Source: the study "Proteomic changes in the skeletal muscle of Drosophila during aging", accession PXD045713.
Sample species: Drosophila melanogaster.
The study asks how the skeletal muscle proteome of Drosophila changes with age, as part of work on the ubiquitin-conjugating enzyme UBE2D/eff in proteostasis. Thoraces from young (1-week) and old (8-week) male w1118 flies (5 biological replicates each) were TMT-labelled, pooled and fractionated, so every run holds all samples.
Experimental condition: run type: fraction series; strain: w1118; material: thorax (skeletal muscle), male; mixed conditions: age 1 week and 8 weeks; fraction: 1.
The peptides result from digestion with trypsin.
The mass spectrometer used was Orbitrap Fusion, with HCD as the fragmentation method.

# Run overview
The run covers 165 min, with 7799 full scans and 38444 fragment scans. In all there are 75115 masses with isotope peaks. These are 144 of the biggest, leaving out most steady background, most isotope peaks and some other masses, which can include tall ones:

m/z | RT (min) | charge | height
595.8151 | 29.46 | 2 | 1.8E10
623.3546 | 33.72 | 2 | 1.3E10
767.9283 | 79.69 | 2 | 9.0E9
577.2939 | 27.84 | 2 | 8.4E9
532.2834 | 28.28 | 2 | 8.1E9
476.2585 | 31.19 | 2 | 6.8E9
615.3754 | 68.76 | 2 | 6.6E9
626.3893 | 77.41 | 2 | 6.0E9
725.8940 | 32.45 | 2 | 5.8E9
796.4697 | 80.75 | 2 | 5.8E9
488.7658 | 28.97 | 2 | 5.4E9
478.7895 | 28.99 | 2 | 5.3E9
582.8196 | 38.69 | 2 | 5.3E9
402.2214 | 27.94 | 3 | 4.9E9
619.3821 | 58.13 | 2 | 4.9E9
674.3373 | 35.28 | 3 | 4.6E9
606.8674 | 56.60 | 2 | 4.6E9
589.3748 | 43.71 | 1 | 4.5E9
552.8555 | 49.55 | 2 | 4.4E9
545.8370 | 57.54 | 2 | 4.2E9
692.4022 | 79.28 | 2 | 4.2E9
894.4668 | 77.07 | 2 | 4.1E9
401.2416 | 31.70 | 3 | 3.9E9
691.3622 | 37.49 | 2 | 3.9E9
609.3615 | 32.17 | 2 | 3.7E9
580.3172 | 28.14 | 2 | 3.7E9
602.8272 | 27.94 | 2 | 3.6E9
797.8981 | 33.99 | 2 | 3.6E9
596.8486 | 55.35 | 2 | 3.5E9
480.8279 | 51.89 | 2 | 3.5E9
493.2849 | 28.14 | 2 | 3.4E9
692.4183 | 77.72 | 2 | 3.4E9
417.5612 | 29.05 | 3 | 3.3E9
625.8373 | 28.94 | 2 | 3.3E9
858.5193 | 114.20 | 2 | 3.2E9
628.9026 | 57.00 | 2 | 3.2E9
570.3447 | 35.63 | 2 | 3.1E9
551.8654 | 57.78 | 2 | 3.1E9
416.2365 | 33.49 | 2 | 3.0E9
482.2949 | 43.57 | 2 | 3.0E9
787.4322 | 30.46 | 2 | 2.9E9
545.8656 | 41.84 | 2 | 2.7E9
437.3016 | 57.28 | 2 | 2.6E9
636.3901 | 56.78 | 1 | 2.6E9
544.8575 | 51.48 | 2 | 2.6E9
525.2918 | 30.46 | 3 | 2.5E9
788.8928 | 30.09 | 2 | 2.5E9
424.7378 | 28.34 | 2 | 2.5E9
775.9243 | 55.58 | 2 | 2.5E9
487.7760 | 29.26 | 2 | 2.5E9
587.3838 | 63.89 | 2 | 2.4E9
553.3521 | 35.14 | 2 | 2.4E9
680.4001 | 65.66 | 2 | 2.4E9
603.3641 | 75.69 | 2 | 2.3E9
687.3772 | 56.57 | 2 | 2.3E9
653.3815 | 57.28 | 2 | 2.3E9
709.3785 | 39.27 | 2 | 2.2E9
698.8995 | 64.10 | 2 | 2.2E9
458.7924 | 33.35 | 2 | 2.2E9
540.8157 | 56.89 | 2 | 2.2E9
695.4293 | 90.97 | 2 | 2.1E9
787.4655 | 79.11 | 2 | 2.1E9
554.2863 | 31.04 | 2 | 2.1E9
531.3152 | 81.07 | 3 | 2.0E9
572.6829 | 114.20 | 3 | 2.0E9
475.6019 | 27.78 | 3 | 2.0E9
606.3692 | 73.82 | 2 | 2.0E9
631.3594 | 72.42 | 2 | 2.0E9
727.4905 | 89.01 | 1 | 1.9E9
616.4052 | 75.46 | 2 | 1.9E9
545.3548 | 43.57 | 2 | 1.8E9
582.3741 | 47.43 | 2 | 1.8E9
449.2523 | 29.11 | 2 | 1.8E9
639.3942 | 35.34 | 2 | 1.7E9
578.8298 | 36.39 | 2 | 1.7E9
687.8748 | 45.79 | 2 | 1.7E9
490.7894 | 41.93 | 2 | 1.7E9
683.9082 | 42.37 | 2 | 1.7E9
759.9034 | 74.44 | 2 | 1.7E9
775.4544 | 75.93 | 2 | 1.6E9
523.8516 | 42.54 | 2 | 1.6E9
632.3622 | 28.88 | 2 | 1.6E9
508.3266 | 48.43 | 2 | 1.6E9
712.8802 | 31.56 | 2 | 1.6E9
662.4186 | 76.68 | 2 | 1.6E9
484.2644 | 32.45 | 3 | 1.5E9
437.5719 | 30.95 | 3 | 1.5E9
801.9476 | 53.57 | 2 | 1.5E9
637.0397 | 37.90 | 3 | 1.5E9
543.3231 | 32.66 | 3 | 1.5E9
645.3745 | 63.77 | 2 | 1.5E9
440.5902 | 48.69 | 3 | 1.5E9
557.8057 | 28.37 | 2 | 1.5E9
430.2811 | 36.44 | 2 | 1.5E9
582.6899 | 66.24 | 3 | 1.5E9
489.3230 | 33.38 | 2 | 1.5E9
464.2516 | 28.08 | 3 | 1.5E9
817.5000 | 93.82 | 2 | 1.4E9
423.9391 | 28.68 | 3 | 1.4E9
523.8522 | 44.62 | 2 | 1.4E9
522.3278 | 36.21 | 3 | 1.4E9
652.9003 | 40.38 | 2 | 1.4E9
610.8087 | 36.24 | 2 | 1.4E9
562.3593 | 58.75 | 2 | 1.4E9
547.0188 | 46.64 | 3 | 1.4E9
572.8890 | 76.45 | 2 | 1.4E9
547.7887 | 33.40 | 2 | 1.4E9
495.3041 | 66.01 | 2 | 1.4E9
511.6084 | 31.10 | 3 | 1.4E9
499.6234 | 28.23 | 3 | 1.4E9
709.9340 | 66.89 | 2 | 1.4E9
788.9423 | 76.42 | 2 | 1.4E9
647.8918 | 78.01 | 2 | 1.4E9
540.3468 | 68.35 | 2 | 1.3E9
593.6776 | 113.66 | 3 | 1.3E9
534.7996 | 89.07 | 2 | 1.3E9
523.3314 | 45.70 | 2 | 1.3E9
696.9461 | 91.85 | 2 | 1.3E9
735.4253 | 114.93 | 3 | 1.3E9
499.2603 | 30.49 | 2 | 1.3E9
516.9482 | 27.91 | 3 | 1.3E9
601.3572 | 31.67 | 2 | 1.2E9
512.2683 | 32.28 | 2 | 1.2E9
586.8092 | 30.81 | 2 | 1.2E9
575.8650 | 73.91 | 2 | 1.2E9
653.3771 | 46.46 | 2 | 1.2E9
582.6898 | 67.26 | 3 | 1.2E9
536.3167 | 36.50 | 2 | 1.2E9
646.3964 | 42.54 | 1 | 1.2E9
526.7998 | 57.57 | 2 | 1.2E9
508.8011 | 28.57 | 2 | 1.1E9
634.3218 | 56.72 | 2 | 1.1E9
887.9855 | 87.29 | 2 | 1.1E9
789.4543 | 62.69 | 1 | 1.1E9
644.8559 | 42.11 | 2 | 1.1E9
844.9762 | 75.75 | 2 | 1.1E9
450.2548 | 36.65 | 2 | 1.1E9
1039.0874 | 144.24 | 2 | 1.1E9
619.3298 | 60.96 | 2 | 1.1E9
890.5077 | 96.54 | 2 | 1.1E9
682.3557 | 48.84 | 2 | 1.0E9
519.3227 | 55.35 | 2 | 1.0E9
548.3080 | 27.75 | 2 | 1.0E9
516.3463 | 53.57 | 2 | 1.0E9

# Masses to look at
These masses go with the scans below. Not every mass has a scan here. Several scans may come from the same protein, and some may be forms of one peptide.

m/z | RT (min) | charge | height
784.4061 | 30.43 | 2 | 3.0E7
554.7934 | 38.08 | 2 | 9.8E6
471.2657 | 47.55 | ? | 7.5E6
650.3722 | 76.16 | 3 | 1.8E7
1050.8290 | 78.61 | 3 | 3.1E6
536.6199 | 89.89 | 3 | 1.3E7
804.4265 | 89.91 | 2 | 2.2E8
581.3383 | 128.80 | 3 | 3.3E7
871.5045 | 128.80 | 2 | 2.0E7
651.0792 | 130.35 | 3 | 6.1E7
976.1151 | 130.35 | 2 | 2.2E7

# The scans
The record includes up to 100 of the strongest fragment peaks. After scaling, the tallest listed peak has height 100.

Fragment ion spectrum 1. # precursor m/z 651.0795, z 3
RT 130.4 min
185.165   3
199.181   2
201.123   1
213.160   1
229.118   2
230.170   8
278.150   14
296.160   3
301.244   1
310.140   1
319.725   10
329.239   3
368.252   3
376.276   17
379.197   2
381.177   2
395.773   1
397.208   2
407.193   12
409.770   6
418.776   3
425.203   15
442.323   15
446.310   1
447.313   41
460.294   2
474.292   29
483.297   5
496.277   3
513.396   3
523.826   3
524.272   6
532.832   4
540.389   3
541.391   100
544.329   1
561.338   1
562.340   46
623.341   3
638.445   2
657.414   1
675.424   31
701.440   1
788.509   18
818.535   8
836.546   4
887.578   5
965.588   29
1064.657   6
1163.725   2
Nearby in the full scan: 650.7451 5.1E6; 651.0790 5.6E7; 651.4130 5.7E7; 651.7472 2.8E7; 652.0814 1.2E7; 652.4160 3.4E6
Peptide: (tmt)-VLVPPTEVVILDAK(tmt)
Certainty: 99%
From: MIP14396p (nrm-RB, D2NUF0)
Fragment annotation: 185.165 is internal LV-CO | 201.123 is internal EV-CO | 213.160 is internal LV | 229.118 is internal EV | 230.170 is cleaved tag | 278.150 is internal PPT-H2O | 296.160 is internal PPT | 301.244 is a1 | 329.239 is b1 | 376.276 is y1 | 425.203 is internal PPTE | 442.323 is b2 | 447.313 is y2 | 513.396 is a3 | 524.272 is internal PPTEV | 541.391 is b3 | 544.329 is y3-H2O | 562.340 is y3 | 623.341 is internal PPTEVV | 638.445 is b4 | 657.414 is y4-H2O | 675.424 is y4 | 788.509 is y5 | 818.535 is b6-H2O | 836.546 is b6 | 887.578 is y6 | 965.588 is b7 | 1064.657 is b8 | 1163.725 is b9

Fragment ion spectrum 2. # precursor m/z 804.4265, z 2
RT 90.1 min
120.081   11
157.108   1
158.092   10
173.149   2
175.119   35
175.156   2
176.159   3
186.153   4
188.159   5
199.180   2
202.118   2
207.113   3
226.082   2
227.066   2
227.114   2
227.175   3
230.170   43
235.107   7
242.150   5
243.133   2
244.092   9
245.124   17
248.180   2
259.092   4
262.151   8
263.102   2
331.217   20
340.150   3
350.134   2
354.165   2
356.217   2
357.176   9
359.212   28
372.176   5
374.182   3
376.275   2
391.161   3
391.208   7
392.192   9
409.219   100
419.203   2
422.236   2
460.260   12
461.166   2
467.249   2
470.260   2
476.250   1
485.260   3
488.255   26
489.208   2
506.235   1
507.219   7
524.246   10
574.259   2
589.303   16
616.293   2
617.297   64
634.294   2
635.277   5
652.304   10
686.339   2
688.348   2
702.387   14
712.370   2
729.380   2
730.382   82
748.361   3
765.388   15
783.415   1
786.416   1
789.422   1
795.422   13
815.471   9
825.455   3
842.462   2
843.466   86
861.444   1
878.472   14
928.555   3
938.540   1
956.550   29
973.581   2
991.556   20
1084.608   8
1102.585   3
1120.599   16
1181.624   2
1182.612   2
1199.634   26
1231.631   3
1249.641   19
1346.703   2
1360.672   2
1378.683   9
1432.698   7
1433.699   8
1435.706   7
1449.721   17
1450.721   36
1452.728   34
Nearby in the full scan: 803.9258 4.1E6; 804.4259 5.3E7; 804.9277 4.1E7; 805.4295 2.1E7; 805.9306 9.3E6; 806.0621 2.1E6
Peptide: (tmt)-EEELLLQDFSR
Certainty: 99%
From: Translocon-associated protein subunit gamma (CK01296, Q9VL69)
Fragment annotation: 120.081 is immonium F | 157.108 is y1-H2O | 158.092 is y1-NH3 | 175.119 is y1 | 199.180 is internal LL-CO | 207.113 is internal FS-CO | 227.175 is internal LL | 230.170 is cleaved tag | 235.107 is internal FS | 242.150 is internal LQ | 243.133 is internal EL | 244.092 is internal QD | 245.124 is y2-NH3 | 259.092 is internal EE | 262.151 is y2 | 263.102 is internal DF | 331.217 is a1 | 350.134 is internal DFS | 354.165 is internal EEL-H2O | 356.217 is internal ELL | 357.176 is internal LQD | 359.212 is b1 | 372.176 is internal EEL | 391.161 is internal QDF | 391.208 is y3-H2O | 392.192 is y3-NH3 | 409.219 is y3 | 460.260 is a2 | 470.260 is internal LLQD | 485.260 is internal EELL | 488.255 is b2 | 506.235 is y4-H2O | 507.219 is y4-NH3 | 524.246 is y4 | 589.303 is a3 | 617.297 is b3 | 634.294 is y5-H2O | 635.277 is y5-NH3 | 652.304 is y5 | 702.387 is a4 | 712.370 is b4-H2O | 730.382 is b4 | 748.361 is y6-NH3 | 765.388 is y6 | 795.422 is precursor-H2O 2+ | 815.471 is a5 | 825.455 is b5-H2O | 843.466 is b5 | 861.444 is y7-NH3 | 878.472 is y7 | 928.555 is a6 | 938.540 is b6-H2O | 956.550 is b6 | 991.556 is y8 | 1084.608 is b7 | 1102.585 is y9-H2O | 1120.599 is y9 | 1181.624 is b8-H2O | 1182.612 is b8-NH3 | 1199.634 is b8 | 1231.631 is y10-H2O | 1249.641 is y10 | 1346.703 is b9

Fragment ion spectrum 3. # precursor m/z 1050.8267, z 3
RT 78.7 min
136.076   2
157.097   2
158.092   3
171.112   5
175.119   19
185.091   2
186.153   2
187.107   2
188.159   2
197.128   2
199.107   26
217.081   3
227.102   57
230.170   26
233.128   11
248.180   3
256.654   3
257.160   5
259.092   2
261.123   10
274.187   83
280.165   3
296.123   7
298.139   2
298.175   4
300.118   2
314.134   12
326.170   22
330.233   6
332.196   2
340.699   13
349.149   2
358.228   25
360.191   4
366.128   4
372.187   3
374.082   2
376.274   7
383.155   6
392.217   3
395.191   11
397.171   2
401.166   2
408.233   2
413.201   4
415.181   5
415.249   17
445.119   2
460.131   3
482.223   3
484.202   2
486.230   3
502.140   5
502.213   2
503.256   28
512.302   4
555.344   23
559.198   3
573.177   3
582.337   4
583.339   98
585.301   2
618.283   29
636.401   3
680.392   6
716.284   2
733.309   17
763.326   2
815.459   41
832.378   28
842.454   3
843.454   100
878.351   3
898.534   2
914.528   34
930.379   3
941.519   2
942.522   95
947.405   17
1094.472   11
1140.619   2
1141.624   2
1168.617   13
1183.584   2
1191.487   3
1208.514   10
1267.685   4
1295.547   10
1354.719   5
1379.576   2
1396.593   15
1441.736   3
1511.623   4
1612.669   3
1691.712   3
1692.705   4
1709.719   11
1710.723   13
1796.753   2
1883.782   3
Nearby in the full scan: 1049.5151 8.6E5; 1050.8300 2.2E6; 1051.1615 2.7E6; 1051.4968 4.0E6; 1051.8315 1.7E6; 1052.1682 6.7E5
Peptide: (tmt)-QGPAPYVPEVSSPTDTSNFDVDDNDVR
Certainty: 99%
From: Serine/threonine-protein kinase Genghis Khan (gek, Q9W1B0)
Fragment annotation: 136.076 is immonium Y | 157.097 is internal SP-CO | 158.092 is y1-NH3 | 171.112 is internal PT-CO | 175.119 is y1 | 185.091 is internal SP | 187.107 is internal VS | 197.128 is internal VP | 199.107 is internal PT | 217.081 is internal TD | 227.102 is internal PE | 230.170 is cleaved tag | 233.128 is internal PY-CO | 257.160 is y2-NH3 | 261.123 is internal PY | 274.187 is y2 | 296.123 is internal PTD-H2O | 314.134 is internal PTD | 326.170 is internal VPE | 330.233 is a1 | 349.149 is internal SNF | 358.228 is b1 | 360.191 is internal PYV | 372.187 is y3-NH3 | 401.166 is internal SPTD | 413.201 is internal PEVS | 415.181 is internal PTDT | 415.249 is b2 | 460.131 is internal DDND | 486.230 is y4-NH3 | 502.213 is internal PTDTS | 503.256 is y4 | 512.302 is b3 | 555.344 is a4 | 583.339 is b4 | 618.283 is y5 | 680.392 is b5 | 716.284 is y6-NH3 | 733.309 is y6 | 815.459 is a6 | 832.378 is y7 | 843.454 is b6 | 914.528 is a7 | 930.379 is y8-NH3 | 942.522 is b7 | 947.405 is y8 | 1094.472 is y9 | 1140.619 is a9 | 1141.624 is a9 iso1 | 1168.617 is b9 | 1191.487 is y10-NH3 | 1208.514 is y10 | 1267.685 is b10 | 1295.547 is y11 | 1354.719 is b11 | 1379.576 is y12-NH3 | 1396.593 is y12 | 1441.736 is b12 | 1511.623 is y13 | 1612.669 is y14 | 1691.712 is y15-H2O | 1692.705 is y15-NH3 | 1709.719 is y15 | 1710.723 is y15 iso1 | 1796.753 is y16 | 1883.782 is y17

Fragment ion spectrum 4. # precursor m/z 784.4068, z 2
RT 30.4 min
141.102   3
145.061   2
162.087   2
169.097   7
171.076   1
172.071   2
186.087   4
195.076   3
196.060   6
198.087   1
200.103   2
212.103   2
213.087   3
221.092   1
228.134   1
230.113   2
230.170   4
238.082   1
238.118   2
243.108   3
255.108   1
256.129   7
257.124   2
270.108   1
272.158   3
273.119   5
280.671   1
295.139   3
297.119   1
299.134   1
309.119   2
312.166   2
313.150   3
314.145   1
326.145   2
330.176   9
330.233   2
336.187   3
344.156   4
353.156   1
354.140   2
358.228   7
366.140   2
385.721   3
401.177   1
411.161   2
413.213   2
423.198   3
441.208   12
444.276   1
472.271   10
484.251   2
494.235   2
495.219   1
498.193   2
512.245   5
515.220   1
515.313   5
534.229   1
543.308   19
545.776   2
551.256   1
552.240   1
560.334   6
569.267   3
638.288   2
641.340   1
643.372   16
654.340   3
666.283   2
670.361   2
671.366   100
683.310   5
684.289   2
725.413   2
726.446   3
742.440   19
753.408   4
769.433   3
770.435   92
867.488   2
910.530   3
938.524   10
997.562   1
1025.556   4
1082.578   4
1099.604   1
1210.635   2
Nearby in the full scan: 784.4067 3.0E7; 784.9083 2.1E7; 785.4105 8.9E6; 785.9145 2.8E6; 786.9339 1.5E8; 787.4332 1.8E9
Peptide: (tmt)-QNAQVPASGQAGNP
Certainty: 99%
From: Choline/ethanolamine transporter FLVCR1 (HisT, Q7K1D7)
Fragment annotation: 141.102 is internal PA-CO | 145.061 is internal SG | 169.097 is internal PA | 172.071 is internal GN | 186.087 is internal NA | 200.103 is internal AQ | 212.103 is y2-H2O | 213.087 is y2-NH3 | 228.134 is internal QV | 230.113 is y2 | 230.170 is cleaved tag | 238.118 is internal PAS-H2O | 243.108 is internal AGN | 255.108 is internal SGQ-H2O | 256.129 is internal PAS | 257.124 is internal GQA | 270.108 is y3-NH3 | 273.119 is internal SGQ | 313.150 is internal PASG | 314.145 is internal NAQ | 330.233 is a1 | 344.156 is internal ASGQ | 358.228 is b1 | 413.213 is internal NAQV | 441.208 is internal PASGQ | 444.276 is a2 | 472.271 is b2 | 512.245 is internal PASGQA | 515.313 is a3 | 543.308 is b3 | 643.372 is a4 | 654.340 is b4-NH3 | 671.366 is b4 | 683.310 is y8-H2O | 684.289 is y8-NH3 | 742.440 is a5 | 753.408 is b5-NH3 | 770.435 is b5 | 867.488 is b6 | 910.530 is a7 | 938.524 is b7 | 997.562 is a8 | 1025.556 is b8 | 1082.578 is b9 | 1210.635 is b10

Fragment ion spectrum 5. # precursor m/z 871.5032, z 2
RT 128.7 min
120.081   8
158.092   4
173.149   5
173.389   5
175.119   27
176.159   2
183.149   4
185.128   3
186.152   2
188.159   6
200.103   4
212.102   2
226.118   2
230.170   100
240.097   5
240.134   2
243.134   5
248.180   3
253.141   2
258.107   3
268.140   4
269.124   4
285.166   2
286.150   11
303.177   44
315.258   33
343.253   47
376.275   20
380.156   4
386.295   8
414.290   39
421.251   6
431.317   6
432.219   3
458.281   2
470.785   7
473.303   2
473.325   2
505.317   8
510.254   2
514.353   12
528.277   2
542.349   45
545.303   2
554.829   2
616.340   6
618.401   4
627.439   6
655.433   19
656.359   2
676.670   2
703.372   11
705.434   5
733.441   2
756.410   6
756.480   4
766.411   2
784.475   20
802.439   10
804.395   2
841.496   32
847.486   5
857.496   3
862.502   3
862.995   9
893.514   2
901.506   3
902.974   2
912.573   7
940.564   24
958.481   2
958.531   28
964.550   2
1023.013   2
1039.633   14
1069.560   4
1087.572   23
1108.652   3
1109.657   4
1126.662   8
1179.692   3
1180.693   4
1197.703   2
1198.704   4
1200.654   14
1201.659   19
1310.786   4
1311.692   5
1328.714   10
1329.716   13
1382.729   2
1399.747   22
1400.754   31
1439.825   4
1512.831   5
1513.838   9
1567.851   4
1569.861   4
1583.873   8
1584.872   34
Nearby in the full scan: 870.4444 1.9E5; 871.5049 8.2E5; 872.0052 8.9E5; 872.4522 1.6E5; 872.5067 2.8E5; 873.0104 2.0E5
Peptide: (tmt)-LAQLEGVVSALEQR
Certainty: 99%
From: LD18447p (mRF1, Q9VK20)
Fragment annotation: 158.092 is y1-NH3 | 175.119 is y1 | 185.128 is internal AL | 200.103 is internal AQ | 230.170 is cleaved tag | 240.097 is internal EQ-H2O | 243.134 is internal LE | 258.107 is internal EQ | 285.166 is y2-H2O | 286.150 is y2-NH3 | 303.177 is y2 | 315.258 is a1 | 343.253 is b1 | 386.295 is a2 | 414.290 is b2 | 432.219 is y3 | 514.353 is a3 | 528.277 is y4-NH3 | 542.349 is b3 | 545.303 is y4 | 616.340 is y5 | 627.439 is a4 | 655.433 is b4 | 703.372 is y6 | 756.480 is a5 | 784.475 is b5 | 802.439 is y7 | 841.496 is b6 | 862.502 is precursor-H2O 2+ | 862.995 is precursor-NH3 2+ | 901.506 is y8 | 912.573 is a7 | 940.564 is b7 | 958.531 is y9 | 1039.633 is b8 | 1069.560 is y10-H2O | 1087.572 is y10 | 1108.652 is b9-H2O | 1109.657 is b9-H2O iso1 | 1126.662 is b9 | 1179.692 is b10-H2O | 1180.693 is b10-H2O iso1 | 1197.703 is b10 | 1200.654 is y11 | 1201.659 is y11 iso1 | 1310.786 is b11 | 1311.692 is y12-NH3 | 1328.714 is y12 | 1329.716 is y12 iso1 | 1382.729 is y13-NH3 | 1399.747 is y13 | 1400.754 is y13 iso1 | 1439.825 is b12

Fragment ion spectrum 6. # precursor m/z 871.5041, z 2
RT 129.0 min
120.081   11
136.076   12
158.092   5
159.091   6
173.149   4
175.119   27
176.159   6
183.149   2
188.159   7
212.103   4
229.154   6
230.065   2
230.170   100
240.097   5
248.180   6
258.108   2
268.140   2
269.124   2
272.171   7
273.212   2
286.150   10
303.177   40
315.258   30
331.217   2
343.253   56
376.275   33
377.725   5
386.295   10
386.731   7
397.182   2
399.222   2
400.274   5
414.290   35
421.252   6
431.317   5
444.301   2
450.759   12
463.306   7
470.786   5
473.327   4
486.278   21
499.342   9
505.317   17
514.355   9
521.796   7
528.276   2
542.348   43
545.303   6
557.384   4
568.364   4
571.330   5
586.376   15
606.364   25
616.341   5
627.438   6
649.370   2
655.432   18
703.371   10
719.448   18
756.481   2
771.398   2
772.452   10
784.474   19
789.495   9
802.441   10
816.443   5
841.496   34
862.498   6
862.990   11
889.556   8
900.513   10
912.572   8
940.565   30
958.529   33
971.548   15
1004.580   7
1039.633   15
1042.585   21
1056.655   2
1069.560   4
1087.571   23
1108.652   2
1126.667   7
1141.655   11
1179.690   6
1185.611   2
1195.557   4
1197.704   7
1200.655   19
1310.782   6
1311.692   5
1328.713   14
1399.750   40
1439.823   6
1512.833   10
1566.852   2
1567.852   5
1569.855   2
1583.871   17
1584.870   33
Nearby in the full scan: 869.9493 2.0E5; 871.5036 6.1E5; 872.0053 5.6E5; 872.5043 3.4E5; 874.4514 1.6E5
Same precursor as scan 5 and at about the same time. Shared peaks include that scan's y5, y6, y7, y9, y10, y11, y12 and y13.
Peptide: (tmt)-LAQLEGVVSALEQR
Certainty: 99%
From: LD18447p (mRF1, Q9VK20)
Fragment annotation: 158.092 is y1-NH3 | 175.119 is y1 | 230.170 is cleaved tag | 240.097 is internal EQ-H2O | 258.108 is internal EQ | 286.150 is y2-NH3 | 303.177 is y2 | 315.258 is a1 | 343.253 is b1 | 386.295 is a2 | 399.222 is internal LEGV | 414.290 is b2 | 514.355 is a3 | 528.276 is y4-NH3 | 542.348 is b3 | 545.303 is y4 | 616.341 is y5 | 627.438 is a4 | 655.432 is b4 | 703.371 is y6 | 756.481 is a5 | 784.474 is b5 | 802.441 is y7 | 841.496 is b6 | 862.498 is precursor-H2O 2+ | 862.990 is precursor-NH3 2+ | 912.572 is a7 | 940.565 is b7 | 958.529 is y9 | 1039.633 is b8 | 1069.560 is y10-H2O | 1087.571 is y10 | 1108.652 is b9-H2O | 1126.667 is b9 | 1179.690 is b10-H2O | 1197.704 is b10 | 1200.655 is y11 | 1310.782 is b11 | 1311.692 is y12-NH3 | 1328.713 is y12 | 1399.750 is y13 | 1439.823 is b12

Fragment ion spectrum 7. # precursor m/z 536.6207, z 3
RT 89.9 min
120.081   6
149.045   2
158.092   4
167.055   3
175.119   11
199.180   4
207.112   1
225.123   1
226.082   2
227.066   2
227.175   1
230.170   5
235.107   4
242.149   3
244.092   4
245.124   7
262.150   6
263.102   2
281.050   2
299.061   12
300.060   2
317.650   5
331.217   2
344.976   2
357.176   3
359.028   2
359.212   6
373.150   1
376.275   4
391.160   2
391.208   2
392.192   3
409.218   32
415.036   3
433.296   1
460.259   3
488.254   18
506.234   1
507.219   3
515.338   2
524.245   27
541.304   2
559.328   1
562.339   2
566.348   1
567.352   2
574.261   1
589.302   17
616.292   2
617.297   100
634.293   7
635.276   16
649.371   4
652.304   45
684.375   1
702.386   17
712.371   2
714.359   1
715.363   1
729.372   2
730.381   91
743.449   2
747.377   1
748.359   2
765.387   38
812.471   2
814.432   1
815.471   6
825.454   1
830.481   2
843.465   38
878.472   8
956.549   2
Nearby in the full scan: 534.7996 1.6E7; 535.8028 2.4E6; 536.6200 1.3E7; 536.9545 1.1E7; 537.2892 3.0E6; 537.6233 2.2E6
Same neutral mass as scan 2, in a different charge state and at about the same time. Recurring here: that scan's b6, y1, y2, y3, y4, y5, y6 and y7.
Peptide: (tmt)-EEELLLQDFSR
Certainty: 99%
From: Translocon-associated protein subunit gamma (CK01296, Q9VL69)
Fragment annotation: 120.081 is immonium F | 158.092 is y1-NH3 | 175.119 is y1 | 199.180 is internal LL-CO | 207.112 is internal FS-CO | 227.175 is internal LL | 230.170 is cleaved tag | 235.107 is internal FS | 242.149 is internal LQ | 244.092 is internal QD | 245.124 is y2-NH3 | 262.150 is y2 | 263.102 is internal DF | 317.650 is y5-H2O 2+ | 331.217 is a1 | 357.176 is internal LQD | 359.212 is b1 | 391.160 is internal QDF | 391.208 is y3-H2O | 392.192 is y3-NH3 | 409.218 is y3 | 460.259 is a2 | 488.254 is b2 | 506.234 is y4-H2O | 507.219 is y4-NH3 | 524.245 is y4 | 589.302 is a3 | 617.297 is b3 | 634.293 is y5-H2O | 635.276 is y5-NH3 | 652.304 is y5 | 702.386 is a4 | 712.371 is b4-H2O | 730.381 is b4 | 747.377 is y6-H2O | 748.359 is y6-NH3 | 765.387 is y6 | 815.471 is a5 | 825.454 is b5-H2O | 843.465 is b5 | 878.472 is y7 | 956.549 is b6

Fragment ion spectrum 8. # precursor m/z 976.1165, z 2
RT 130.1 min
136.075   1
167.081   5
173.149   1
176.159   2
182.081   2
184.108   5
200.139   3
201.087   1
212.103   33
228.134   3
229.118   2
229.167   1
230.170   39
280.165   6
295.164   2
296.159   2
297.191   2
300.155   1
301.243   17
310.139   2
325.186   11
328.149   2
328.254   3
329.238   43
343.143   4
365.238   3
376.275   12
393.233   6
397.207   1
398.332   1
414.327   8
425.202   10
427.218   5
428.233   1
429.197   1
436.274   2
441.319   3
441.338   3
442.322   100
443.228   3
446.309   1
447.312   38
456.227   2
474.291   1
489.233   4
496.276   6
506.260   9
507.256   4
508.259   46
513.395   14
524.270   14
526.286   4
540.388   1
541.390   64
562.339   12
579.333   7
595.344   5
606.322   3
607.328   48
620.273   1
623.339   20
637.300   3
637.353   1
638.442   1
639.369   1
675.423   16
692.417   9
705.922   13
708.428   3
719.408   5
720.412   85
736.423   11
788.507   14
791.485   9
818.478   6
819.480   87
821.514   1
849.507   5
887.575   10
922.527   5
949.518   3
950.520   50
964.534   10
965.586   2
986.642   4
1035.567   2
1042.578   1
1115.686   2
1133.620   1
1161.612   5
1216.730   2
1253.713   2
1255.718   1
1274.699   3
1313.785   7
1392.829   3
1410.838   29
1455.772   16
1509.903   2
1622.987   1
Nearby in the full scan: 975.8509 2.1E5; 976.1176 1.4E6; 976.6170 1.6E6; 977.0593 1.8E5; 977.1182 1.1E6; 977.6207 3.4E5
The same neutral mass as scan 1, in a different charge state and at about the same time. The peaks in common include that scan's b4, b7, y1, y2, y3, y4, y5 and y6.
Peptide: (tmt)-VLVPPTEVVILDAK(tmt)
Certainty: 99%
From: MIP14396p (nrm-RB, D2NUF0)
Fragment annotation: 230.170 is cleaved tag | 296.159 is internal PPT | 300.155 is internal LDA | 301.243 is a1 | 310.139 is internal PTE-H2O | 328.149 is internal PTE | 329.238 is b1 | 376.275 is y1 | 414.327 is a2 | 425.202 is internal PPTE | 427.218 is internal PTEV | 442.322 is b2 | 447.312 is y2 | 513.395 is a3 | 524.270 is internal PPTEV | 526.286 is internal PTEVV | 541.390 is b3 | 562.339 is y3 | 623.339 is internal PPTEVV | 638.442 is b4 | 639.369 is internal PTEVVI | 675.423 is y4 | 705.922 is y11 2+ | 788.507 is y5 | 887.575 is y6 | 965.586 is b7 | 986.642 is y7 | 1115.686 is y8 | 1216.730 is y9 | 1313.785 is y10 | 1392.829 is y11-H2O | 1410.838 is y11 | 1509.903 is y12 | 1622.987 is y13

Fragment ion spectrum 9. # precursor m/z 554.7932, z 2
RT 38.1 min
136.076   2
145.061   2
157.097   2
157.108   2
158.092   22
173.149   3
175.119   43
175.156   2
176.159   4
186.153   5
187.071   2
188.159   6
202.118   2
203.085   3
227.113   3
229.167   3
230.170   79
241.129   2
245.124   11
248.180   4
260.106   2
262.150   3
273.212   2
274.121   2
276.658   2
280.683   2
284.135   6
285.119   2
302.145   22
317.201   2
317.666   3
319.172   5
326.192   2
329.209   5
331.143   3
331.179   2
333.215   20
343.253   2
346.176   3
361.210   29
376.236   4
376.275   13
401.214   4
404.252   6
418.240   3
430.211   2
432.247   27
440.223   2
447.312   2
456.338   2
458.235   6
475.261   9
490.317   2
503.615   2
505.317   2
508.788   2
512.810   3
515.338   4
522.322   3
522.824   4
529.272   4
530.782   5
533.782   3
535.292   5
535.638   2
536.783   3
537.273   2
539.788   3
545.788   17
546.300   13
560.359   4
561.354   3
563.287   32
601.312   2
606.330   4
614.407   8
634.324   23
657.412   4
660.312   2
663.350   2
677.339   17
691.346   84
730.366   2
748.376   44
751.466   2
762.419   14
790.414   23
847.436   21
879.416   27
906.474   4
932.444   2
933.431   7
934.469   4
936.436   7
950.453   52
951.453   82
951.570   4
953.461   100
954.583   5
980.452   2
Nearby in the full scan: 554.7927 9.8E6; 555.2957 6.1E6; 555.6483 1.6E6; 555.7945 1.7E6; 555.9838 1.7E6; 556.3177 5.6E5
Peptide: (tmt)-MAMAGVGSR
Certainty: 99%
From: LD22662p (SNF4Agamma, Q9VDD2)
Fragment annotation: 145.061 is internal GS | 157.097 is internal GV | 157.108 is y1-H2O | 158.092 is y1-NH3 | 175.119 is y1 | 203.085 is internal AM | 230.170 is cleaved tag | 245.124 is y2-NH3 | 260.106 is internal MAG | 262.150 is y2 | 274.121 is internal AMA | 302.145 is y3-NH3 | 319.172 is y3 | 331.143 is internal AMAG | 333.215 is a1 | 361.210 is b1 | 401.214 is y4-NH3 | 404.252 is a2 | 418.240 is y4 | 432.247 is b2 | 458.235 is y5-NH3 | 475.261 is y5 | 529.272 is y6-NH3 | 535.292 is a3 | 545.788 is precursor-H2O 2+ | 546.300 is y6 | 563.287 is b3 | 606.330 is a4 | 634.324 is b4 | 660.312 is y7-NH3 | 663.350 is a5 | 677.339 is y7 | 691.346 is b5 | 730.366 is y8-H2O | 748.376 is y8 | 762.419 is a6 | 790.414 is b6 | 847.436 is b7 | 906.474 is a8 | 934.469 is b8

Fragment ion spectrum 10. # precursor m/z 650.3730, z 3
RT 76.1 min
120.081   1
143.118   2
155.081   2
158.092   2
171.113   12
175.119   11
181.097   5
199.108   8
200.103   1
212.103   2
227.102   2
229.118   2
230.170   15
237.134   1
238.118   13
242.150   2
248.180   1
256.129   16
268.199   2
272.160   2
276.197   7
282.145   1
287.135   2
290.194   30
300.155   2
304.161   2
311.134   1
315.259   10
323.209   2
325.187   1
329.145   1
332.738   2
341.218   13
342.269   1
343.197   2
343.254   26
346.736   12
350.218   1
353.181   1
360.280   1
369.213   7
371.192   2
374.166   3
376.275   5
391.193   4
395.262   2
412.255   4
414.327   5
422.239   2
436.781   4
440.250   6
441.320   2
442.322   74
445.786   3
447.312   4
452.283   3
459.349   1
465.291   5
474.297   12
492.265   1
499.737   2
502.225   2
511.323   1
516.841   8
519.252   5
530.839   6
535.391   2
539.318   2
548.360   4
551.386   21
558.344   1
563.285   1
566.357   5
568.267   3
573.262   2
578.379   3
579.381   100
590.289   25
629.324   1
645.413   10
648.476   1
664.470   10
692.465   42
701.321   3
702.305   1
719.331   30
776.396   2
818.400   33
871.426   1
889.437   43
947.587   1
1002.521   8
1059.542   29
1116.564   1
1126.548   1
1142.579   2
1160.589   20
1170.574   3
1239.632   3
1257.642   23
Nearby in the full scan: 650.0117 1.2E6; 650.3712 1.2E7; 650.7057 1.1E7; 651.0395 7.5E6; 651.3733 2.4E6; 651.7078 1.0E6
Peptide: (tmt)-IVHLPTGLAVEAQSER
Certainty: 99%
From: LD18447p (mRF1, Q9VK20)
Fragment annotation: 143.118 is internal GL-CO | 158.092 is y1-NH3 | 171.113 is internal GL | 175.119 is y1 | 181.097 is internal PT-H2O | 199.108 is internal PT | 200.103 is internal AQ | 229.118 is internal VE | 230.170 is cleaved tag | 237.134 is internal VH | 238.118 is internal PTG-H2O | 242.150 is internal GLA | 256.129 is internal PTG | 272.160 is internal TGL | 282.145 is internal AVE-H2O | 287.135 is y2-NH3 | 290.194 is b3 2+ | 300.155 is internal AVE | 304.161 is y2 | 311.134 is internal EAQ-H2O | 315.259 is a1 | 329.145 is internal EAQ | 341.218 is internal GLAV | 343.197 is internal TGLA | 343.254 is b1 | 346.736 is b4 2+ | 350.218 is internal VHL | 369.213 is internal LPTG | 371.192 is internal AVEA | 374.166 is y3-NH3 | 391.193 is y3 | 395.262 is b5 2+ | 414.327 is a2 | 436.781 is b6-H2O 2+ | 440.250 is internal PTGLA | 442.322 is b2 | 445.786 is b6 2+ | 465.291 is b7-H2O 2+ | 474.297 is b7 2+ | 502.225 is y4-NH3 | 519.252 is y4 | 530.839 is b8 2+ | 539.318 is internal PTGLAV | 551.386 is a3 | 566.357 is b9 2+ | 573.262 is y5-NH3 | 579.381 is b3 | 590.289 is y5 | 629.324 is y12 2+ | 664.470 is a4 | 692.465 is b4 | 701.321 is y6-H2O | 702.305 is y6-NH3 | 719.331 is y6 | 818.400 is y7 | 871.426 is y8-H2O | 889.437 is y8 | 947.587 is b7 | 1002.521 is y9 | 1059.542 is y10 | 1142.579 is y11-H2O | 1160.589 is y11 | 1239.632 is y12-H2O | 1257.642 is y12

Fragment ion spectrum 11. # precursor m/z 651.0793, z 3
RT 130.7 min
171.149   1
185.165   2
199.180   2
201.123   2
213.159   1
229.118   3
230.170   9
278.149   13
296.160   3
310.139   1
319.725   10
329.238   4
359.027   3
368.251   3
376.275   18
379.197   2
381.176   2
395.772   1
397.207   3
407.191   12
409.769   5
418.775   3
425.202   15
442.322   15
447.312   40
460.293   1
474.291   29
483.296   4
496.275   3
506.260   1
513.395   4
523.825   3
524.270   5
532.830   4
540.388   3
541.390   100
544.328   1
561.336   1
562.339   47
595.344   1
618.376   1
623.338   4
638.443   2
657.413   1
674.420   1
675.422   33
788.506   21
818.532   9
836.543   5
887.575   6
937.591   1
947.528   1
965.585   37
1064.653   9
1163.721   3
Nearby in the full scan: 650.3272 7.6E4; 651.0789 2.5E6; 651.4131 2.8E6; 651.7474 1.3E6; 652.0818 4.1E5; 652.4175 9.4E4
Same precursor as scan 1 and at about the same time. The peaks in common include scan 1's b8, b9, y1, y2, y3, y4, y5 and y6.
Peptide: (tmt)-VLVPPTEVVILDAK(tmt)
Certainty: 99%
From: MIP14396p (nrm-RB, D2NUF0)
Fragment annotation: 185.165 is internal LV-CO | 201.123 is internal EV-CO | 213.159 is internal LV | 229.118 is internal EV | 230.170 is cleaved tag | 278.149 is internal PPT-H2O | 296.160 is internal PPT | 329.238 is b1 | 376.275 is y1 | 425.202 is internal PPTE | 442.322 is b2 | 447.312 is y2 | 513.395 is a3 | 524.270 is internal PPTEV | 541.390 is b3 | 544.328 is y3-H2O | 562.339 is y3 | 623.338 is internal PPTEVV | 638.443 is b4 | 657.413 is y4-H2O | 675.422 is y4 | 788.506 is y5 | 818.532 is b6-H2O | 836.543 is b6 | 887.575 is y6 | 937.591 is a7 | 965.585 is b7 | 1064.653 is b8 | 1163.721 is b9

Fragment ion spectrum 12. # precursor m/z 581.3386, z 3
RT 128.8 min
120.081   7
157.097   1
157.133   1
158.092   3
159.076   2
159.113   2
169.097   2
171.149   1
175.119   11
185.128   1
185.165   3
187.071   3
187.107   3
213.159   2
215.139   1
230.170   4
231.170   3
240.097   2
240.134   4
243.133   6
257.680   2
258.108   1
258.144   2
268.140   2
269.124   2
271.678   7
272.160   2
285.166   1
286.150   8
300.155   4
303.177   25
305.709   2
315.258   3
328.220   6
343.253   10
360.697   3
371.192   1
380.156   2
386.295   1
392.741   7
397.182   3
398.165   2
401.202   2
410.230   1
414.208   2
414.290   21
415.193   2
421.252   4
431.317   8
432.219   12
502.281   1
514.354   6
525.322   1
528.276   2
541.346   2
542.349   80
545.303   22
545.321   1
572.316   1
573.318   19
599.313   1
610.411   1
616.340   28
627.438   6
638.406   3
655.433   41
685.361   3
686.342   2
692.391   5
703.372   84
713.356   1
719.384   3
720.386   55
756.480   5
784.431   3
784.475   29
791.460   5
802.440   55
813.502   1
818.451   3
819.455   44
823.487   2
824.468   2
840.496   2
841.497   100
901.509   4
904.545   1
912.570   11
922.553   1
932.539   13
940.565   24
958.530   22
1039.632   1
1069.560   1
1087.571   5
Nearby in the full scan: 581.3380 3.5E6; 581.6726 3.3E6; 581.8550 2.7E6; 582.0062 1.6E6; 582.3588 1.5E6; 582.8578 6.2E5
The same neutral mass as scan 6, in a different charge state and at about the same time. Recurring here: scan 6's y1, y2, y4, y5, y6, y7, y9 and y10.
Peptide: (tmt)-LAQLEGVVSALEQR
Certainty: 99%
From: LD18447p (mRF1, Q9VK20)
Fragment annotation: 157.097 is internal GV | 157.133 is internal AL-CO | 158.092 is y1-NH3 | 159.076 is internal SA | 159.113 is internal VS-CO | 169.097 is internal VS-H2O | 175.119 is y1 | 185.128 is internal AL | 187.071 is internal EG | 187.107 is internal VS | 215.139 is internal LE-CO | 230.170 is cleaved tag | 240.097 is internal EQ-H2O | 240.134 is internal VSA-H2O | 243.133 is internal LE | 258.108 is internal EQ | 258.144 is internal VSA | 272.160 is internal SAL | 285.166 is y2-H2O | 286.150 is y2-NH3 | 300.155 is internal LEG | 303.177 is y2 | 315.258 is a1 | 343.253 is b1 | 371.192 is internal QLE | 386.295 is a2 | 401.202 is internal SALE | 414.208 is y3-H2O | 414.290 is b2 | 415.193 is y3-NH3 | 432.219 is y3 | 514.354 is a3 | 525.322 is b3-NH3 | 528.276 is y4-NH3 | 542.349 is b3 | 545.303 is y4 | 599.313 is y5-NH3 | 616.340 is y5 | 627.438 is a4 | 638.406 is b4-NH3 | 655.433 is b4 | 685.361 is y6-H2O | 686.342 is y6-NH3 | 703.372 is y6 | 756.480 is a5 | 784.431 is y7-H2O | 784.475 is b5 | 802.440 is y7 | 813.502 is a6 | 823.487 is b6-H2O | 824.468 is b6-NH3 | 841.497 is b6 | 901.509 is y8 | 912.570 is a7 | 922.553 is b7-H2O | 940.565 is b7 | 958.530 is y9 | 1039.632 is b8 | 1069.560 is y10-H2O | 1087.571 is y10

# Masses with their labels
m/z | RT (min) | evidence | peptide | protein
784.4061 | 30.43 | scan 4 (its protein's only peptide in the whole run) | (tmt)-QNAQVPASGQAGNP | HisT (rests on one peptide)
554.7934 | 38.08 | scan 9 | (tmt)-MAMAGVGSR | SNF4Agamma
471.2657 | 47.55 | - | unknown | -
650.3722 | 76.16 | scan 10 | (tmt)-IVHLPTGLAVEAQSER | mRF1
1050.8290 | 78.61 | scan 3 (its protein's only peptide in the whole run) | (tmt)-QGPAPYVPEVSSPTDTSNFDVDDNDVR | gek (rests on one peptide)
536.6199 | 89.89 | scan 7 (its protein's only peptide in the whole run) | (tmt)-EEELLLQDFSR | Translocon-associated protein subunit gamma (Q9VL69) (rests on one peptide)
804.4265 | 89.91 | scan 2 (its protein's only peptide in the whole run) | (tmt)-EEELLLQDFSR | Translocon-associated protein subunit gamma (Q9VL69) (rests on one peptide)
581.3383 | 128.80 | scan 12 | (tmt)-LAQLEGVVSALEQR | mRF1
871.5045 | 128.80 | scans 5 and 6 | (tmt)-LAQLEGVVSALEQR | mRF1
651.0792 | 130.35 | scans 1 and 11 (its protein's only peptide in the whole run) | (tmt)-VLVPPTEVVILDAK(tmt) | nrm-RB (rests on one peptide)
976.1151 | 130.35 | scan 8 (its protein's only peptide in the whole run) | (tmt)-VLVPPTEVVILDAK(tmt) | nrm-RB (rests on one peptide)

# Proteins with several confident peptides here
- Scans 5, 6, 10 and 12: 2 peptides of LD18447p (mRF1, Q9VK20). These scans cover residues 59-72 and 265-280 of its 392 residues.